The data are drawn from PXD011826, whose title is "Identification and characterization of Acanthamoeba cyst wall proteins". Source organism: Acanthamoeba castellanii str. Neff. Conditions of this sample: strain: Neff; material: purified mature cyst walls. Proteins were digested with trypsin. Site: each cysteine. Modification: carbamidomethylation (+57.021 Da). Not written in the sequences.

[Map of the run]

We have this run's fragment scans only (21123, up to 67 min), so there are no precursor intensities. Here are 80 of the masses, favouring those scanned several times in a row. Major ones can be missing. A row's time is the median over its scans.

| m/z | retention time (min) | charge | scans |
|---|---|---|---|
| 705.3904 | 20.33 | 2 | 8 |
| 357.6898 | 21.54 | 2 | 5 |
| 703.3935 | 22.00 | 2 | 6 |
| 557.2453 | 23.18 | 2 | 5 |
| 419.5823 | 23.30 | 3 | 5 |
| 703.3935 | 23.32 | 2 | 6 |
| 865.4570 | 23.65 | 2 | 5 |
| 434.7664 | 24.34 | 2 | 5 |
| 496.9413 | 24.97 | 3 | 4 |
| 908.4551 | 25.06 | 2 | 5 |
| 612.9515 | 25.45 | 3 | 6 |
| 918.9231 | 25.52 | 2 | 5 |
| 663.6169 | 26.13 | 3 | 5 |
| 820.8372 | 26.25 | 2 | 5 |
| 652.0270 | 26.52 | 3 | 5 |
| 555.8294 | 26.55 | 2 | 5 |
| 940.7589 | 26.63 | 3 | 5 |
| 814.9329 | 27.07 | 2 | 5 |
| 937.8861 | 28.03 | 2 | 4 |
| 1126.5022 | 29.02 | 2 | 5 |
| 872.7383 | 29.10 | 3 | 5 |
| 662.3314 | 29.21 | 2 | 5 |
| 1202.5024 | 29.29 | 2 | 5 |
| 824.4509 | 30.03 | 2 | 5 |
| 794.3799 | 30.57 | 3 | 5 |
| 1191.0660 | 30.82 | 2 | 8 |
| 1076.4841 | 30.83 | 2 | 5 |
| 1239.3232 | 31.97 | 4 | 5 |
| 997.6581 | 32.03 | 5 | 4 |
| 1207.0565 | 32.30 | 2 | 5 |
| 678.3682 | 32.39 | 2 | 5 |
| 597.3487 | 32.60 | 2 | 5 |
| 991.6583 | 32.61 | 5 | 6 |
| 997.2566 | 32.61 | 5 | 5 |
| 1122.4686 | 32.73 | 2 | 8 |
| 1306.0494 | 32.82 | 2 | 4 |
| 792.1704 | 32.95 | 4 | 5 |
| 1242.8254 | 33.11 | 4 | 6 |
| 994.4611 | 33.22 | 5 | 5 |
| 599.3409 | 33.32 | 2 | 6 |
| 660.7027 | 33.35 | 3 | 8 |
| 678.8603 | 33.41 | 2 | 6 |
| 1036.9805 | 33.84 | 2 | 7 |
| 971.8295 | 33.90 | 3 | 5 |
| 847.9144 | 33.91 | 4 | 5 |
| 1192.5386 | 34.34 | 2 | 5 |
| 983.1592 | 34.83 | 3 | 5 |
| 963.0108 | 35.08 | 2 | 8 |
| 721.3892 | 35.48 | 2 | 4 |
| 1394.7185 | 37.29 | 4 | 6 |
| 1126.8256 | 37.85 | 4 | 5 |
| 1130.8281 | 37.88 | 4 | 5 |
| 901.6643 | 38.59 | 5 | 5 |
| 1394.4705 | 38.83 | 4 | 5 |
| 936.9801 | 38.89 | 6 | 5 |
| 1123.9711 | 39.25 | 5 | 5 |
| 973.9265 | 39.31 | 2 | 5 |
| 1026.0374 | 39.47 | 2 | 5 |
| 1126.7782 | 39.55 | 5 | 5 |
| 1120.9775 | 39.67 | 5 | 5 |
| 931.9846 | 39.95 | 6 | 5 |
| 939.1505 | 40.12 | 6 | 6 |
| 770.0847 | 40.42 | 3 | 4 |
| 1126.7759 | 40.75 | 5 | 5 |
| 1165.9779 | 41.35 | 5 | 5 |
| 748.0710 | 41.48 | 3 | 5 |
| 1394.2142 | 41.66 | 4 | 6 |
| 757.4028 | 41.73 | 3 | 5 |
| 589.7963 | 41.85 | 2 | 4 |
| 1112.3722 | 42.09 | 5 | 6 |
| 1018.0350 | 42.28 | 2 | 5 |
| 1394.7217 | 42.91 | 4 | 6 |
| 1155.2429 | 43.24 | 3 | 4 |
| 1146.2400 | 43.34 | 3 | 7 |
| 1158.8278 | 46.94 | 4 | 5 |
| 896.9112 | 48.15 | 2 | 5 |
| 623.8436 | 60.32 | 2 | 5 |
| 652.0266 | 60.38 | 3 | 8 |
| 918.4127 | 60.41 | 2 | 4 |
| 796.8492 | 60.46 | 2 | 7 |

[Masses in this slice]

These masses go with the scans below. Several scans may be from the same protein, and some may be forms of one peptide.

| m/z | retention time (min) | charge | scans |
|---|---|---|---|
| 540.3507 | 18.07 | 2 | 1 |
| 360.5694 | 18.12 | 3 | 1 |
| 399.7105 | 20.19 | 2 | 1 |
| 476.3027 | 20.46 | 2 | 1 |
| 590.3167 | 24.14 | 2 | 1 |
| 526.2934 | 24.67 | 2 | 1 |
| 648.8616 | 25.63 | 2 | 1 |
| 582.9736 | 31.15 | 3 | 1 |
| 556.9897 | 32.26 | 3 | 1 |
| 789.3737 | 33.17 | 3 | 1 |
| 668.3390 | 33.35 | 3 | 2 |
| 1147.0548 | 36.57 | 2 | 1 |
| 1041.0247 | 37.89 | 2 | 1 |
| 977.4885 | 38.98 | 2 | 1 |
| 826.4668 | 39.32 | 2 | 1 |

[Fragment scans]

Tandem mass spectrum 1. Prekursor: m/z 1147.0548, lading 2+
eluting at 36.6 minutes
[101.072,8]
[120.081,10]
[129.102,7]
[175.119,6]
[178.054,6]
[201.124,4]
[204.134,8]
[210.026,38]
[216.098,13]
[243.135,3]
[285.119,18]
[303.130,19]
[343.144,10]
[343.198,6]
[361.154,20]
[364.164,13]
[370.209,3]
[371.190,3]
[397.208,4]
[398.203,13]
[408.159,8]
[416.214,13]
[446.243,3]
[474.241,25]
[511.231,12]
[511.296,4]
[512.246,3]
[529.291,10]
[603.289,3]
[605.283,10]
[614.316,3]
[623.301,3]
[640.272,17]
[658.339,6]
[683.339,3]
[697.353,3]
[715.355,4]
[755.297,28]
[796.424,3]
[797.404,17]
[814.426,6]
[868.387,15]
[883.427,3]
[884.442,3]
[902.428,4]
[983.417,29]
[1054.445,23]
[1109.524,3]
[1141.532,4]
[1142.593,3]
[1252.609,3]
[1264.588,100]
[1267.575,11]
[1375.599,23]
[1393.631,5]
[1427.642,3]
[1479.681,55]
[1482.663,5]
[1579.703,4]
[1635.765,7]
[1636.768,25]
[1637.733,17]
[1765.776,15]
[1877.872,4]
Peak identities: 204.134 -> y(2), 364.164 -> y(3), 511.231 -> y(4), 640.272 -> y(5), 755.297 -> y(6), 868.387 -> y(7), 983.417 -> y(8), 1054.445 -> y(9), 1264.588 -> y(11), 1479.681 -> y(13), 1635.765 -> y(15), 1877.872 -> y(17), 216.098 -> b(2), 303.130 -> b(3), 416.214 -> b(4), 529.291 -> b(5), 658.339 -> b(6), 715.355 -> b(7), 814.426 -> b(8), 129.102 -> y(1)-H2O, 1375.599 -> y(12)-NH3, 285.119 -> b(3)-H2O, 398.203 -> b(4)-H2O, 511.296 -> b(5)-H2O, 697.353 -> b(7)-H2O, 796.424 -> b(8)-H2O, 797.404 -> b(8)-NH3, 884.442 -> b(9)-NH3, 201.124 -> internal SL, 243.135 -> internal LE, 397.208 -> internal PLAD, 101.072 -> Imm-Q, 120.081 -> Imm-F
Sequence: TNSLLEGVSQPLADIDEFCGK
ID confidence: 0.99
Source protein: Phosphoenolpyruvate phosphomutase (ACA1_144900, L8GDE8)

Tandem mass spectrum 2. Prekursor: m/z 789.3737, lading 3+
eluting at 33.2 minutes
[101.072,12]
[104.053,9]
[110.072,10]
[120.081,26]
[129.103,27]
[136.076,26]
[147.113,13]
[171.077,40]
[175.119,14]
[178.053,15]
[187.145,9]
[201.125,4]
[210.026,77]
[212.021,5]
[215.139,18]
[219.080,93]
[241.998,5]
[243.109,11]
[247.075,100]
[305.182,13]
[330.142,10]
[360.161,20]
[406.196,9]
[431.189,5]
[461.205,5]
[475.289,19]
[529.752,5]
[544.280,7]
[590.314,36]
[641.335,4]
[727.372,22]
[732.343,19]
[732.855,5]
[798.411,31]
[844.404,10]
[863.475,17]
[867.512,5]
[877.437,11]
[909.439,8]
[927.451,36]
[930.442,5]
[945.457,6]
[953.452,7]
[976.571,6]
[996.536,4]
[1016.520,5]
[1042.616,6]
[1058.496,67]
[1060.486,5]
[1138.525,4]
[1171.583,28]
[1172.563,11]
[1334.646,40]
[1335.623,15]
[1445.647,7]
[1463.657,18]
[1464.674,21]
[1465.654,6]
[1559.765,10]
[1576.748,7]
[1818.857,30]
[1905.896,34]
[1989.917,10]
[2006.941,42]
Peak identities: 147.113 -> y(1), 305.182 -> y(3), 475.289 -> y(5), 590.314 -> y(6), 727.372 -> y(7), 798.411 -> y(8), 927.451 -> y(9), 1058.496 -> y(10), 529.752 -> y(10) 2+, 1171.583 -> y(11), 1334.646 -> y(12), 732.343 -> y(13) 2+, 1576.748 -> y(14), 1818.857 -> y(16), 1905.896 -> y(17), 953.452 -> y(17) 2+, 2006.941 -> y(18), 247.075 -> b(2), 360.161 -> b(3), 461.205 -> b(4), 129.103 -> y(1)-H2O, 201.125 -> y(2)-NH3, 909.439 -> y(9)-H2O, 1559.765 -> y(14)-NH3, 844.404 -> y(15)-NH3 2+, 1989.917 -> y(18)-NH3, 219.080 -> a(2), 187.145 -> internal LT-CO, 215.139 -> internal LT, 243.109 -> internal NQ, 330.142 -> internal SNQ, 406.196 -> internal LEY, 431.189 -> internal TSNQ, 101.072 -> Imm-Q, 104.053 -> Imm-M, 110.072 -> Imm-H, 136.076 -> Imm-Y
Sequence: DMLTSNQLEYIMEAHN(deam)GLSAK
ID confidence: 0.99
Source protein: Phosphoenolpyruvate phosphomutase (ACA1_144900, L8GDE8)

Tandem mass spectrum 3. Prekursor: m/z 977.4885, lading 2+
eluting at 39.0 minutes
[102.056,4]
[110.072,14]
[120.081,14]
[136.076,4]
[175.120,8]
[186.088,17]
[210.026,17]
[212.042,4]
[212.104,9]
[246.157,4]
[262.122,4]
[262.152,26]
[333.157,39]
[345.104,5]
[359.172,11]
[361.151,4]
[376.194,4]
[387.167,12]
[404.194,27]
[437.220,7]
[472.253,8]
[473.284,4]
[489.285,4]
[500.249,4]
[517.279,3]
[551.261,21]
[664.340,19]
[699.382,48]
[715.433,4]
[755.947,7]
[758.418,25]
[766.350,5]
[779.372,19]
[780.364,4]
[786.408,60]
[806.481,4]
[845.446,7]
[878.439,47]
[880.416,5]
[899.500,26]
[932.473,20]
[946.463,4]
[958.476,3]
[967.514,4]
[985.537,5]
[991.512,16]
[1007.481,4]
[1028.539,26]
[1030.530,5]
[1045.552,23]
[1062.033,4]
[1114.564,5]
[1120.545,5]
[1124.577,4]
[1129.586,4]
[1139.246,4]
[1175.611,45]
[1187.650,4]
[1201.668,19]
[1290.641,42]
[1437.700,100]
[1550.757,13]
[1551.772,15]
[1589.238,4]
Peak identities: 175.120 -> y(1), 246.157 -> y(2), 473.284 -> y(4), 699.382 -> y(6), 786.408 -> y(7), 899.500 -> y(8), 1028.539 -> y(9), 1175.611 -> y(10), 1290.641 -> y(11), 1437.700 -> y(12), 186.088 -> b(2), 333.157 -> b(3), 404.194 -> b(4), 517.279 -> b(5), 664.340 -> b(6), 779.372 -> b(7), 387.167 -> b(4)-NH3, 500.249 -> b(5)-NH3, 489.285 -> a(5), 102.056 -> Imm-E, 120.081 -> Imm-F
Sequence: ANFAIFDFELSPEQVAR
ID confidence: 0.99
Source protein: Oxidoreductase, aldo/keto reductase, putative (ACA1_050180, L8H3T6)

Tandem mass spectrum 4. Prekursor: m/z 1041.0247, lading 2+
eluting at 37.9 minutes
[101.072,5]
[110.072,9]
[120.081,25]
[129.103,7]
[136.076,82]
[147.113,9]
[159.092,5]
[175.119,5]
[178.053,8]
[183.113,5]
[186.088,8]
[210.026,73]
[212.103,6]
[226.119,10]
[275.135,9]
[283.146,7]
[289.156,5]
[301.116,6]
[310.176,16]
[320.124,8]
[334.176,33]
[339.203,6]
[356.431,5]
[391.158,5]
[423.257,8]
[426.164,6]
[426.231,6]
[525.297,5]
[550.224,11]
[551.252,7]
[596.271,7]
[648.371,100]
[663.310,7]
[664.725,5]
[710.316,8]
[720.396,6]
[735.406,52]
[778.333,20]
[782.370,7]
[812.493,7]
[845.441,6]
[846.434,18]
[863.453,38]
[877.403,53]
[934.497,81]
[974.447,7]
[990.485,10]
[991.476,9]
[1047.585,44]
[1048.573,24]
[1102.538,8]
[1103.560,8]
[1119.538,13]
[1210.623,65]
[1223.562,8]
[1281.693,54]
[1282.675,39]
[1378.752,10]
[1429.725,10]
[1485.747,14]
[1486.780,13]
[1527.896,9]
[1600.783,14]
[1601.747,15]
Peak identities: 147.113 -> y(1), 310.176 -> y(2), 423.257 -> y(3), 648.371 -> y(5), 735.406 -> y(6), 863.453 -> y(7), 934.497 -> y(8), 1047.585 -> y(9), 1210.623 -> y(10), 1281.693 -> y(11), 1485.747 -> y(13), 1600.783 -> y(14), 334.176 -> b(3), 596.271 -> b(5), 129.103 -> y(1)-H2O, 845.441 -> y(7)-H2O, 846.434 -> y(7)-NH3, 226.119 -> internal PQ, 320.124 -> internal FDG, 339.203 -> internal PQL, 391.158 -> internal DGFA, 426.164 -> internal YFD, 426.231 -> internal SPQL, 101.072 -> Imm-Q, 120.081 -> Imm-F, 136.076 -> Imm-Y
Sequence: LGYFDGFAYLAQSPQLYK
ID confidence: 0.99
Source protein: aspartate--tRNA ligase (ACA1_062480, L8GWY1)

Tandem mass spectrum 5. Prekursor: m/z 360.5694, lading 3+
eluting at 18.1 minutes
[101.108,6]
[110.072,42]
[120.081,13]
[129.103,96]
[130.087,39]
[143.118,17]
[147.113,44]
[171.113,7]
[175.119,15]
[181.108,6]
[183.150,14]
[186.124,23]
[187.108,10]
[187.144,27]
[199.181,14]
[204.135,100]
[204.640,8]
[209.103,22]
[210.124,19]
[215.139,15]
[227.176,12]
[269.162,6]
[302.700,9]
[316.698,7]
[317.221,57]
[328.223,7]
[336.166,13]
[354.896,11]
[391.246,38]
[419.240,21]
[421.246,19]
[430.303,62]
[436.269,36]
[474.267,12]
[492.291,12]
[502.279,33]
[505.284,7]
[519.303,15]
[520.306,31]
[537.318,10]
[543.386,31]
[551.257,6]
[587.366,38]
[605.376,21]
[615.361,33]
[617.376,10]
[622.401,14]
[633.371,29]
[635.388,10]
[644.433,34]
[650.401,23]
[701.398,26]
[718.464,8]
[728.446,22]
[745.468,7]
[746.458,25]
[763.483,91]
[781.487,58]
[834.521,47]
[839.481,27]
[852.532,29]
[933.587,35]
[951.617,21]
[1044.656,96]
Peak identities: 147.113 -> y(1), 204.135 -> y(2), 317.221 -> y(3), 430.303 -> y(4), 543.386 -> y(5), 644.433 -> y(6), 781.487 -> y(7), 391.246 -> y(7) 2+, 852.532 -> y(8), 436.269 -> b(4), 537.318 -> b(5), 269.162 -> b(5) 2+, 650.401 -> b(6), 763.483 -> b(7), 933.587 -> b(9), 129.103 -> y(1)-H2O, 130.087 -> y(1)-NH3, 186.124 -> y(2)-H2O, 187.108 -> y(2)-NH3, 834.521 -> y(8)-H2O, 419.240 -> b(4)-NH3, 210.124 -> b(4)-NH3 2+, 519.303 -> b(5)-H2O, 633.371 -> b(6)-NH3, 316.698 -> b(6)-H2O 2+, 745.468 -> b(7)-H2O, 746.458 -> b(7)-NH3, 101.108 -> a(1), 622.401 -> a(6), 354.896 -> parent-NH3 3+, 143.118 -> internal VA-CO, 171.113 -> internal VA, 181.108 -> internal AH-CO, 187.144 -> internal TL-CO, 199.181 -> internal LL-CO, 209.103 -> internal AH, 215.139 -> internal TL, 227.176 -> internal LL, 328.223 -> internal TLL, 110.072 -> Imm-H
Sequence: KVAHTLLLGK
ID confidence: 0.99
Source protein: Universal stress protein (ACA1_074150, L8HLV3)

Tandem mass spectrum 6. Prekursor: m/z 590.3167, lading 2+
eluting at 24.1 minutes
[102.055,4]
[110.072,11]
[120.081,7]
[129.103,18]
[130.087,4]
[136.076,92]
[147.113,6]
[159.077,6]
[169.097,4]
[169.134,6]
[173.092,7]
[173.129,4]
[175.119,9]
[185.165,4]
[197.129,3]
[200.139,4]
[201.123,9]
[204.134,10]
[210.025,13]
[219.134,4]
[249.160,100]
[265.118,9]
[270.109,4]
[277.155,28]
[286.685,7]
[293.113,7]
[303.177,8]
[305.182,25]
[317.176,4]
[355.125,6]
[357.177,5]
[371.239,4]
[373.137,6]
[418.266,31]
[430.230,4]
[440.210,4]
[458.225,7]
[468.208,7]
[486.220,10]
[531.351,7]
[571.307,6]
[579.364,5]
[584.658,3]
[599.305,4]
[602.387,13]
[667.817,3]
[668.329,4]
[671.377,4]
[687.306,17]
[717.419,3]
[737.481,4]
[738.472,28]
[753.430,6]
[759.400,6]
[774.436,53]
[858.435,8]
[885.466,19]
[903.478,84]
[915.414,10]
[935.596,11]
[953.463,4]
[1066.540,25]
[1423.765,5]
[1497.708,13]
Peak identities: 147.113 -> y(1), 204.134 -> y(2), 305.182 -> y(3), 418.266 -> y(4), 531.351 -> y(5), 602.387 -> y(6), 717.419 -> y(7), 774.436 -> y(8), 903.478 -> y(9), 1066.540 -> y(10), 277.155 -> b(2), 129.103 -> y(1)-H2O, 130.087 -> y(1)-NH3, 885.466 -> y(9)-H2O, 249.160 -> a(2), 159.077 -> internal TG, 265.118 -> internal YE-CO, 293.113 -> internal YE, 357.177 -> internal GDAI, 373.137 -> internal EGDA, 102.055 -> Imm-E, 136.076 -> Imm-Y
Sequence: LYEGDAILTGK
ID confidence: 0.99
Source protein: Cytochrome c oxidase (ACA1_095250, L8GII1)

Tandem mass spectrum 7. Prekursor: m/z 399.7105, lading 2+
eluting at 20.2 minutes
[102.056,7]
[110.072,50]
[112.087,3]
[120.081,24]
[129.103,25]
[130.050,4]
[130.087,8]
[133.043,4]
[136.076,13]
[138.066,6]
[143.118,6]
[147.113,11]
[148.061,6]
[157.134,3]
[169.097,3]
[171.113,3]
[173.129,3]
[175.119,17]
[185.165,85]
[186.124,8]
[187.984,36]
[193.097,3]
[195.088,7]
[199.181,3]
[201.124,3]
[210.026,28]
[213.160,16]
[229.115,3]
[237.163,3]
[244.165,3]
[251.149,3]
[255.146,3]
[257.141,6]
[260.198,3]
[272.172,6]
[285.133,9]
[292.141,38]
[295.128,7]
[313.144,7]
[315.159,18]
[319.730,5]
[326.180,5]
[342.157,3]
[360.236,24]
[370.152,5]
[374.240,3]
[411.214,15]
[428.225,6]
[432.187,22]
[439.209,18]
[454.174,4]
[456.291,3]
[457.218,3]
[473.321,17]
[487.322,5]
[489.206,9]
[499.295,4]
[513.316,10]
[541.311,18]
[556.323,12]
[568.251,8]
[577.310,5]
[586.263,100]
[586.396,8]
Peak identities: 148.061 -> y(1), 295.128 -> y(2), 432.187 -> y(3), 489.206 -> y(4), 586.263 -> y(5), 213.160 -> b(2), 326.180 -> b(6) 2+, 130.050 -> y(1)-H2O, 568.251 -> y(5)-H2O, 185.165 -> a(2), 195.088 -> internal GH, 257.141 -> internal HF-CO, 285.133 -> internal HF, 292.141 -> internal PGH, 342.157 -> internal GHF, 439.209 -> internal PGHF, 102.056 -> Imm-E, 110.072 -> Imm-H, 120.081 -> Imm-F
Sequence: LVPGHFE
ID confidence: 0.98
Source protein: Oxidoreductase, aldo/keto reductase, putative (ACA1_050180, L8H3T6)

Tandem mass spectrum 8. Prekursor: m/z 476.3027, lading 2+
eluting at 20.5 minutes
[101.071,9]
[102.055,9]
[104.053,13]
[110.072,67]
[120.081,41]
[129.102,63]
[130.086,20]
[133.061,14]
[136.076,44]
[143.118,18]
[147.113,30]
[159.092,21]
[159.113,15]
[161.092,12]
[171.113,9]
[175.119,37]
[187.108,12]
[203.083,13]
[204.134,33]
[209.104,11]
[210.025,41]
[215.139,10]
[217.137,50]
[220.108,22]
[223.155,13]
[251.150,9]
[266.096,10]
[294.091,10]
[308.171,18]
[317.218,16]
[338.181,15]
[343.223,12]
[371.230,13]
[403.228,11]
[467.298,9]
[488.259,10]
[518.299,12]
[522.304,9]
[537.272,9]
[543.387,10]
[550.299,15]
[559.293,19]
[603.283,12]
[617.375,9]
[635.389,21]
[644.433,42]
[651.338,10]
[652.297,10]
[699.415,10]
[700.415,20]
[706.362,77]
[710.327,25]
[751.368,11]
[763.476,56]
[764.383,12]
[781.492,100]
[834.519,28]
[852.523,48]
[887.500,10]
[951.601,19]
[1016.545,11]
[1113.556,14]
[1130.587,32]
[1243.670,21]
Against scan 5, this peptide measures about 128.10 Da lighter. Shared peaks include that scan's y(1), y(2), y(3), y(5), y(6), y(7) and y(8). Moved by the same mass: that scan's b(4) to 308.171 (b(3) here), b(6) to 522.304 (b(5) here), b(7) to 635.389 (b(6) here).
Peak identities: 147.113 -> y(1), 204.134 -> y(2), 317.218 -> y(3), 543.387 -> y(5), 644.433 -> y(6), 781.492 -> y(7), 852.523 -> y(8), 171.113 -> b(2), 308.171 -> b(3), 522.304 -> b(5), 635.389 -> b(6), 129.102 -> y(1)-H2O, 130.086 -> y(1)-NH3, 187.108 -> y(2)-NH3, 763.476 -> y(7)-H2O, 834.519 -> y(8)-H2O, 617.375 -> b(6)-H2O, 143.118 -> a(2), 467.298 -> parent-H2O 2+, 951.601 -> parent, 110.072 -> Imm-H
Sequence: VAHTLLLGK
ID confidence: 0.99
Source protein: Universal stress protein (ACA1_074150, L8HLV3)

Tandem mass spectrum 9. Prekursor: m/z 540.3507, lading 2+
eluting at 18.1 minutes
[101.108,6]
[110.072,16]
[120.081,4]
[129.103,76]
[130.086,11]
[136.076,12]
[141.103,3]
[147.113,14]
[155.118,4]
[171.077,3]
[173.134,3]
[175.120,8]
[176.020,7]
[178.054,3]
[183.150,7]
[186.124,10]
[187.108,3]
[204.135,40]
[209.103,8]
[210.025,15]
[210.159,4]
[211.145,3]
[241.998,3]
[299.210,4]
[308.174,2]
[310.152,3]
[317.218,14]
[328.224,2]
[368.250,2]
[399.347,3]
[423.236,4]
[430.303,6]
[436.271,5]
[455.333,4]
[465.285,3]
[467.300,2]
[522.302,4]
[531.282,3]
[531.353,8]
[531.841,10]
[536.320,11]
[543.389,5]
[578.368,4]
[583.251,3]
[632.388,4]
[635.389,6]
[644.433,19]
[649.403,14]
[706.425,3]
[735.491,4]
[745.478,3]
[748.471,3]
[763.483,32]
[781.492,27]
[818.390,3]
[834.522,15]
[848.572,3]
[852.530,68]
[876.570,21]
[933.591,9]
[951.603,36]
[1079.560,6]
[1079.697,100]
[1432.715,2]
Same neutral mass as scan 5, at another charge and at about the same time. Recurring here: that scan's y(1), y(2), y(3), y(4), y(5), y(6), y(7) and y(8).
Peak identities: 147.113 -> y(1), 204.135 -> y(2), 317.218 -> y(3), 430.303 -> y(4), 543.389 -> y(5), 644.433 -> y(6), 781.492 -> y(7), 852.530 -> y(8), 951.603 -> y(9), 299.210 -> b(3), 436.271 -> b(4), 763.483 -> b(7), 876.570 -> b(8), 933.591 -> b(9), 467.300 -> b(9) 2+, 129.103 -> y(1)-H2O, 130.086 -> y(1)-NH3, 186.124 -> y(2)-H2O, 187.108 -> y(2)-NH3, 834.522 -> y(8)-H2O, 210.159 -> b(2)-H2O, 211.145 -> b(2)-NH3, 632.388 -> b(6)-H2O, 745.478 -> b(7)-H2O, 101.108 -> a(1), 735.491 -> a(7), 848.572 -> a(8), 531.353 -> parent-H2O 2+, 531.841 -> parent-NH3 2+, 1079.697 -> parent, 209.103 -> internal AH, 308.174 -> internal VAH, 310.152 -> internal AHT, 328.224 -> internal TLL, 423.236 -> internal AHTL, 465.285 -> internal HTLL, 110.072 -> Imm-H
Sequence: KVAHTLLLGK
ID confidence: 0.99
Source protein: Universal stress protein (ACA1_074150, L8HLV3)

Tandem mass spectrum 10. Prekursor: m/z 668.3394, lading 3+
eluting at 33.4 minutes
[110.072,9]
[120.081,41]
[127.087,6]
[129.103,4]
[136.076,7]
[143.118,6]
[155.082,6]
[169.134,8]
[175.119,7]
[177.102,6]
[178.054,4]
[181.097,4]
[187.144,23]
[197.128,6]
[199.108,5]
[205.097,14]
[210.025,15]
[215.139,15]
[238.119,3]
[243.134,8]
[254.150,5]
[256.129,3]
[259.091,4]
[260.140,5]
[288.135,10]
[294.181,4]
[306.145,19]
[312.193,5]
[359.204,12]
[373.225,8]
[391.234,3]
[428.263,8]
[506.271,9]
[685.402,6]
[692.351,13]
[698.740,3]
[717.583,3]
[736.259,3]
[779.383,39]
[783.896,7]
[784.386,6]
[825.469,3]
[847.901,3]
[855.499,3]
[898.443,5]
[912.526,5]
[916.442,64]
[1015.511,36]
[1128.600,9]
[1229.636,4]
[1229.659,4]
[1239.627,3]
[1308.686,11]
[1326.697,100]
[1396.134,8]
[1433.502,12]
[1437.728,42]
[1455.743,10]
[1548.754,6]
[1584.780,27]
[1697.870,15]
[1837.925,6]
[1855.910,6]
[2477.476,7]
Peak identities: 175.119 -> y(1), 359.204 -> y(3), 506.271 -> y(4), 692.351 -> y(5), 779.383 -> y(6), 916.442 -> y(7), 1015.511 -> y(8), 1128.600 -> y(9), 1229.636 -> y(10), 1326.697 -> y(11), 1455.743 -> y(12), 1584.780 -> y(13), 1697.870 -> y(14), 205.097 -> b(2), 306.145 -> b(3), 1308.686 -> y(11)-H2O, 1437.728 -> y(12)-H2O, 783.896 -> y(13)-H2O 2+, 784.386 -> y(13)-NH3 2+, 1837.925 -> y(16)-H2O, 288.135 -> b(3)-H2O, 177.102 -> a(2), 181.097 -> internal PT-H2O, 187.144 -> internal TL-CO, 197.128 -> internal TL-H2O, 199.108 -> internal PT, 215.139 -> internal TL, 243.134 -> internal LE, 259.091 -> internal EE, 294.181 -> internal PTI-H2O, 312.193 -> internal PTI, 110.072 -> Imm-H, 120.081 -> Imm-F
Sequence: FGTLEEPTIVHSWFPSR
ID confidence: 0.99
Source protein: Cytochrome c oxidase (ACA1_095250, L8GII1)

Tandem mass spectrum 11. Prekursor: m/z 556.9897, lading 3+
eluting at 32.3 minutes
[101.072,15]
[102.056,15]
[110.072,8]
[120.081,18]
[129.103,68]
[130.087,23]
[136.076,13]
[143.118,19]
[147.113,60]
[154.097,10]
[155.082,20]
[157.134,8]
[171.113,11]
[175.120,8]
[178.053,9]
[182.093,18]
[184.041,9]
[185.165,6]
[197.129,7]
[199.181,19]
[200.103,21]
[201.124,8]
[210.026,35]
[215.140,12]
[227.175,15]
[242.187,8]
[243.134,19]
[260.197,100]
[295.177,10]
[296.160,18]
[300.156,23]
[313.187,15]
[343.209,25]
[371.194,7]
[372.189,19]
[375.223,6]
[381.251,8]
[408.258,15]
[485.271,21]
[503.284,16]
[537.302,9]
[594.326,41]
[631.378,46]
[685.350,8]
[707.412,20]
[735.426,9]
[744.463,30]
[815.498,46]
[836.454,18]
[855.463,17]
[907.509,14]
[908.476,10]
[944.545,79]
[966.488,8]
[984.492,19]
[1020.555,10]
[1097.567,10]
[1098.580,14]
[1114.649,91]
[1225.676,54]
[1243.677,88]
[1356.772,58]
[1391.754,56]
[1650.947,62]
Peak identities: 147.113 -> y(1), 260.197 -> y(2), 375.223 -> y(3), 503.284 -> y(4), 631.378 -> y(5), 744.463 -> y(6), 815.498 -> y(7), 408.258 -> y(7) 2+, 944.545 -> y(8), 1114.649 -> y(10), 1356.772 -> y(12), 735.426 -> y(13) 2+, 200.103 -> b(2), 313.187 -> b(3), 129.103 -> y(1)-H2O, 130.087 -> y(1)-NH3, 242.187 -> y(2)-H2O, 485.271 -> y(4)-H2O, 1225.676 -> y(11)-H2O, 182.093 -> b(2)-H2O, 295.177 -> b(3)-H2O, 296.160 -> b(3)-NH3, 537.302 -> b(5)-H2O, 594.326 -> b(6)-H2O, 707.412 -> b(7)-H2O, 836.454 -> b(8)-H2O, 908.476 -> b(9)-NH3, 1391.754 -> b(13)-H2O, 101.072 -> a(1), 143.118 -> internal GI-CO, 171.113 -> internal GI, 199.181 -> internal LL-CO, 215.140 -> internal LE-CO, 227.175 -> internal LL, 243.134 -> internal LE, 300.156 -> internal LEG, 371.194 -> internal GIEA, 372.189 -> internal KQD, 102.056 -> Imm-E
Sequence: QALLEGIEAIKQDIK
ID confidence: 0.99
Source protein: aspartate--tRNA ligase (ACA1_062480, L8GWY1)

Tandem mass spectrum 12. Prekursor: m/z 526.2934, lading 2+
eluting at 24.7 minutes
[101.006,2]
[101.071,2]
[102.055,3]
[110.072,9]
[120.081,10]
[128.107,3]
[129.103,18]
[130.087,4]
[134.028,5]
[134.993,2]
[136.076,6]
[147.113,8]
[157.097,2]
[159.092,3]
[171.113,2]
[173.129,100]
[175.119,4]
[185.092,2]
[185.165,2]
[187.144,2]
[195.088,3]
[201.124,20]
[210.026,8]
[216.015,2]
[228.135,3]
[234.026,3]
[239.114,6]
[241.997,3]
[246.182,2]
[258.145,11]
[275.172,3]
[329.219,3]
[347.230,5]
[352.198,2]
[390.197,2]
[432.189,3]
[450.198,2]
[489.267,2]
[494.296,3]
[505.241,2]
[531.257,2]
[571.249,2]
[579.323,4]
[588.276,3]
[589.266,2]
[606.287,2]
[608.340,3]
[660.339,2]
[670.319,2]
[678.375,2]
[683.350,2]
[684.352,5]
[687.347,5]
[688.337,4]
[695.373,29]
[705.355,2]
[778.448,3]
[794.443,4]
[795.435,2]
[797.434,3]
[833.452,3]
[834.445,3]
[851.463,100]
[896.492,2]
Peak identities: 147.113 -> y(1), 246.182 -> y(2), 347.230 -> y(3), 494.296 -> y(4), 608.340 -> y(5), 695.373 -> y(6), 794.443 -> y(7), 851.463 -> y(8), 201.124 -> b(2), 258.145 -> b(3), 705.355 -> b(7), 129.103 -> y(1)-H2O, 130.087 -> y(1)-NH3, 329.219 -> y(3)-H2O, 833.452 -> y(8)-H2O, 834.445 -> y(8)-NH3, 687.347 -> b(7)-H2O, 688.337 -> b(7)-NH3, 173.129 -> a(2), 157.097 -> internal GV, 171.113 -> internal IG, 450.198 -> internal SNFT, 120.081 -> Imm-F
Sequence: SIGVSNFTVK
ID confidence: 0.99
Source protein: Oxidoreductase, aldo/keto reductase, putative (ACA1_050180, L8H3T6)

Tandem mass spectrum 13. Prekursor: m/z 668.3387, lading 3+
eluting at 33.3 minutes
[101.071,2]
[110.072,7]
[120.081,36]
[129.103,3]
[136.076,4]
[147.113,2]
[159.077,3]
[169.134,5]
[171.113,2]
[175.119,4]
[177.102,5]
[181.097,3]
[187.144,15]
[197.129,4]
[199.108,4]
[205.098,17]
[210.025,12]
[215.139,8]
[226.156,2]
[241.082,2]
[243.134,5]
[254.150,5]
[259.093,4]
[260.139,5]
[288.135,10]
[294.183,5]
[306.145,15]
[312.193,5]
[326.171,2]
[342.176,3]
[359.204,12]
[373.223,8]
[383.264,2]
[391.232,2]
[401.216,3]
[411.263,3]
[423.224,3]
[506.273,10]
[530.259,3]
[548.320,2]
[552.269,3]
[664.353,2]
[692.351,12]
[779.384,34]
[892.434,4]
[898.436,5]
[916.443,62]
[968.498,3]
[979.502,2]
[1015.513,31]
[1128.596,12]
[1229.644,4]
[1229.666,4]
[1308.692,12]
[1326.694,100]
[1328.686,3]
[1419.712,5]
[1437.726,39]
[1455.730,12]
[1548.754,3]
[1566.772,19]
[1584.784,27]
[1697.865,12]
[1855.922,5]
Same precursor as scan 10 and at about the same time. The peaks in common include scan 10's y(7), y(8), y(9), y(10), y(11), y(12), y(13) and y(14).
Peak identities: 175.119 -> y(1), 359.204 -> y(3), 506.273 -> y(4), 692.351 -> y(5), 779.384 -> y(6), 916.443 -> y(7), 1015.513 -> y(8), 1128.596 -> y(9), 1229.644 -> y(10), 1326.694 -> y(11), 1455.730 -> y(12), 1584.784 -> y(13), 1697.865 -> y(14), 1855.922 -> y(16), 205.098 -> b(2), 306.145 -> b(3), 342.176 -> y(3)-NH3, 898.436 -> y(7)-H2O, 1308.692 -> y(11)-H2O, 1437.726 -> y(12)-H2O, 1566.772 -> y(13)-H2O, 288.135 -> b(3)-H2O, 401.216 -> b(4)-H2O, 530.259 -> b(5)-H2O, 177.102 -> a(2), 159.077 -> internal GT, 171.113 -> internal PT-CO, 181.097 -> internal PT-H2O, 187.144 -> internal TL-CO, 197.129 -> internal TL-H2O, 199.108 -> internal PT, 215.139 -> internal TL, 241.082 -> internal EE-H2O, 243.134 -> internal LE, 259.093 -> internal EE, 294.183 -> internal PTI-H2O, 312.193 -> internal PTI, 411.263 -> internal PTIV, 548.320 -> internal PTIVH, 110.072 -> Imm-H, 120.081 -> Imm-F
Sequence: FGTLEEPTIVHSWFPSR
ID confidence: 0.99
Source protein: Cytochrome c oxidase (ACA1_095250, L8GII1)

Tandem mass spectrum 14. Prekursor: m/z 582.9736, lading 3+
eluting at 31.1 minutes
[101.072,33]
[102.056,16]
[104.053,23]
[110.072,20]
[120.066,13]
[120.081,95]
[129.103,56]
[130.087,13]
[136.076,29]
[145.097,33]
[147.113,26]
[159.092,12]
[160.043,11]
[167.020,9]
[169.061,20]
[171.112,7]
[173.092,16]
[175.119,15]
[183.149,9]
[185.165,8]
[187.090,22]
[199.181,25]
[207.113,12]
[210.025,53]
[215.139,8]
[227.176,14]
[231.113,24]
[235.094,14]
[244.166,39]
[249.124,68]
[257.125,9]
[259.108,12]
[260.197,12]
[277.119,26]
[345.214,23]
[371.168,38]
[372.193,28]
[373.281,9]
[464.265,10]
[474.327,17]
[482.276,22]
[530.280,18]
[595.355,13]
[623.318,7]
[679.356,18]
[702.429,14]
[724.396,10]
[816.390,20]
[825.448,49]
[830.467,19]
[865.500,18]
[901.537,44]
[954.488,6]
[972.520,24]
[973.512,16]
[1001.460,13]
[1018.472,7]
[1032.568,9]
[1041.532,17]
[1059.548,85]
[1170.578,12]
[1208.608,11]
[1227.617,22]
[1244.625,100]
Peak identities: 147.113 -> y(1), 244.166 -> y(2), 345.214 -> y(3), 482.276 -> y(4), 595.355 -> y(5), 724.396 -> y(6), 825.448 -> y(7), 972.520 -> y(8), 1059.548 -> y(9), 530.280 -> y(9) 2+, 1244.625 -> y(11), 679.356 -> y(12) 2+, 277.119 -> b(2), 129.103 -> y(1)-H2O, 130.087 -> y(1)-NH3, 464.265 -> y(4)-H2O, 954.488 -> y(8)-H2O, 1041.532 -> y(9)-H2O, 1170.578 -> y(10)-NH3, 1227.617 -> y(11)-NH3, 259.108 -> b(2)-H2O, 372.193 -> b(3)-H2O, 102.056 -> a(1), 249.124 -> a(2), 171.112 -> internal LG, 199.181 -> internal LL-CO, 227.176 -> internal LL, 101.072 -> Imm-Q, 110.072 -> Imm-H, 120.081 -> Imm-F
Sequence: EFLLGQSFTEIHTPK
ID confidence: 0.99
Source protein: aspartate--tRNA ligase (ACA1_062480, L8GWY1)

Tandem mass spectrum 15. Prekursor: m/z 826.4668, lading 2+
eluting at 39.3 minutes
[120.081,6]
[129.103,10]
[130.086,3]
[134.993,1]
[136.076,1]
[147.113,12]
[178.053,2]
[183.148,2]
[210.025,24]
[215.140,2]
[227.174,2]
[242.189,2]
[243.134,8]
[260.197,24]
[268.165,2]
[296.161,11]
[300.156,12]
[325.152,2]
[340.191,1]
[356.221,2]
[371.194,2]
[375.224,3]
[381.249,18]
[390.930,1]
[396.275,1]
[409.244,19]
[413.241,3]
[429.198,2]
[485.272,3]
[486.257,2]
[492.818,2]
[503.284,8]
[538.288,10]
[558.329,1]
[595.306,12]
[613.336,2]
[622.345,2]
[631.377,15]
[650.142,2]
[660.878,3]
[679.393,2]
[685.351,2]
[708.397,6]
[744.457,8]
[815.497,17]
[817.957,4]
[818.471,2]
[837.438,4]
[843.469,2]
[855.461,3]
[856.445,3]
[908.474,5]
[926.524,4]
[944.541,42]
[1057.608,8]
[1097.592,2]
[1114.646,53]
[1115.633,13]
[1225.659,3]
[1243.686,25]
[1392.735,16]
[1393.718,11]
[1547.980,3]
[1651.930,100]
Compared with scan 11, this peptide measures about 17.03 Da lighter. Recurring here: scan 11's y(2), y(3), y(4), y(5), y(6), y(7), y(8) and y(10). Moved by the same mass: scan 11's b(3) to 296.161.
Peak identities: 147.113 -> y(1), 260.197 -> y(2), 375.224 -> y(3), 503.284 -> y(4), 631.377 -> y(5), 744.457 -> y(6), 815.497 -> y(7), 944.541 -> y(8), 1114.646 -> y(10), 1243.686 -> y(11), 622.345 -> y(11) 2+, 296.161 -> b(3), 409.244 -> b(4), 538.288 -> b(5), 595.306 -> b(6), 708.397 -> b(7), 837.438 -> b(8), 908.474 -> b(9), 1392.735 -> b(13), 129.103 -> y(1)-H2O, 130.086 -> y(1)-NH3, 242.189 -> y(2)-H2O, 485.272 -> y(4)-H2O, 486.257 -> y(4)-NH3, 926.524 -> y(8)-H2O, 613.336 -> y(11)-H2O 2+, 268.165 -> a(3), 381.249 -> a(4), 817.957 -> parent-NH3 2+, 1651.930 -> parent, 215.140 -> internal LE-CO, 227.174 -> internal LL, 243.134 -> internal LE, 300.156 -> internal LEG, 356.221 -> internal LLE, 371.194 -> internal GIEA, 413.241 -> internal LLEG, 429.198 -> internal EGIE
Sequence: (pyro)-QALLEGIEAIKQDIK
ID confidence: 0.99
Source protein: aspartate--tRNA ligase (ACA1_062480, L8GWY1)

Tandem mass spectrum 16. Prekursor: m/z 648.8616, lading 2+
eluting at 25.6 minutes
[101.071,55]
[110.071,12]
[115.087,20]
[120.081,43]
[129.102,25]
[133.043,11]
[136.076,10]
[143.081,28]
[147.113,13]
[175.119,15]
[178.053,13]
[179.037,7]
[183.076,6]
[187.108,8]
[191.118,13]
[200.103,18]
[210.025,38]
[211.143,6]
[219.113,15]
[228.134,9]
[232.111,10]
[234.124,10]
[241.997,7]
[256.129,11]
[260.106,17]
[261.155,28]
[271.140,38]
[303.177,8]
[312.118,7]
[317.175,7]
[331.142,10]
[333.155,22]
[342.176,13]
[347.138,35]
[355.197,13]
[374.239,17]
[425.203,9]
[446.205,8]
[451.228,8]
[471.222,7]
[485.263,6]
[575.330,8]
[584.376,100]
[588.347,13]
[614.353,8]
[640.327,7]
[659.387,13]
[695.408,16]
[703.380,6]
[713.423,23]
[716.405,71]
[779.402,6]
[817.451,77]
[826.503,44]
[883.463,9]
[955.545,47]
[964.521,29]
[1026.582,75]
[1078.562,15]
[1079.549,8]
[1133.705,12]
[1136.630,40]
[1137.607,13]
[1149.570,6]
Peak identities: 147.113 -> y(1), 261.155 -> y(2), 374.239 -> y(3), 584.376 -> y(5), 713.423 -> y(6), 826.503 -> y(7), 955.545 -> y(8), 1026.582 -> y(9), 143.081 -> b(2), 271.140 -> b(3), 342.176 -> b(4), 471.222 -> b(5), 129.102 -> y(1)-H2O, 695.408 -> y(6)-H2O, 1136.630 -> y(10)-H2O, 1137.607 -> y(10)-NH3, 115.087 -> a(2), 200.103 -> internal AQ, 211.143 -> internal PL, 228.134 -> internal LN, 101.071 -> Imm-Q
Sequence: AAQAELEPLLNK
ID confidence: 0.99
Source protein: aspartate--tRNA ligase (ACA1_062480, L8GWY1)

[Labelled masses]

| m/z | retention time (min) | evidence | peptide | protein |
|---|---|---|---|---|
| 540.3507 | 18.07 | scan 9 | KVAHTLLLGK | Universal stress protein (L8HLV3) |
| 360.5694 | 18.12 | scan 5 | KVAHTLLLGK | Universal stress protein (L8HLV3) |
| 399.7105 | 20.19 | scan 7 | LVPGHFE | Oxidoreductase, aldo/keto reductase, putative (L8H3T6) |
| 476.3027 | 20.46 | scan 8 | VAHTLLLGK | Universal stress protein (L8HLV3) |
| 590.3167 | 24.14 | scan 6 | LYEGDAILTGK | Cytochrome c oxidase (L8GII1) |
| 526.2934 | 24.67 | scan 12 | SIGVSNFTVK | Oxidoreductase, aldo/keto reductase, putative (L8H3T6) |
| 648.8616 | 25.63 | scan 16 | AAQAELEPLLNK | aspartate--tRNA ligase (L8GWY1) |
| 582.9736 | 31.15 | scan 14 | EFLLGQSFTEIHTPK | aspartate--tRNA ligase (L8GWY1) |
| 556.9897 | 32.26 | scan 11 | QALLEGIEAIKQDIK | aspartate--tRNA ligase (L8GWY1) |
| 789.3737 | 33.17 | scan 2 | DMLTSNQLEYIMEAHN(deam)GLSAK | Phosphoenolpyruvate phosphomutase (L8GDE8) |
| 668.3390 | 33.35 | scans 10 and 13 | FGTLEEPTIVHSWFPSR | Cytochrome c oxidase (L8GII1) |
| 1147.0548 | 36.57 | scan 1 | TNSLLEGVSQPLADIDEFCGK | Phosphoenolpyruvate phosphomutase (L8GDE8) |
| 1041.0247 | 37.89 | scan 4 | LGYFDGFAYLAQSPQLYK | aspartate--tRNA ligase (L8GWY1) |
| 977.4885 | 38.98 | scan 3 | ANFAIFDFELSPEQVAR | Oxidoreductase, aldo/keto reductase, putative (L8H3T6) |
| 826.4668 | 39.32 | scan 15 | (pyro)-QALLEGIEAIKQDIK | aspartate--tRNA ligase (L8GWY1) |

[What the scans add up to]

- Scans 1 and 2: 2 peptides of Phosphoenolpyruvate phosphomutase (ACA1_144900, L8GDE8). These scans cover residues 54-74 and 159-179 of its 202 residues.
- Scans 3, 7 and 12: 3 peptides of Oxidoreductase, aldo/keto reductase, putative (ACA1_050180, L8H3T6). These scans cover residues 163-172, 274-290 and 302-308 of its 308 residues.
- Scans 4, 11, 14, 15 and 16: 4 peptides of aspartate--tRNA ligase (ACA1_062480, L8GWY1). These scans cover residues 7-21, 35-46, 334-348 and 363-380 of its 627 residues.
- Scans 5, 8 and 9: 2 peptides of Universal stress protein (ACA1_074150, L8HLV3). These scans cover residues 82-91 of its 169 residues.
- Scans 6, 10 and 13: 2 peptides of Cytochrome c oxidase (ACA1_095250, L8GII1). These scans cover residues 71-98 of its 161 residues.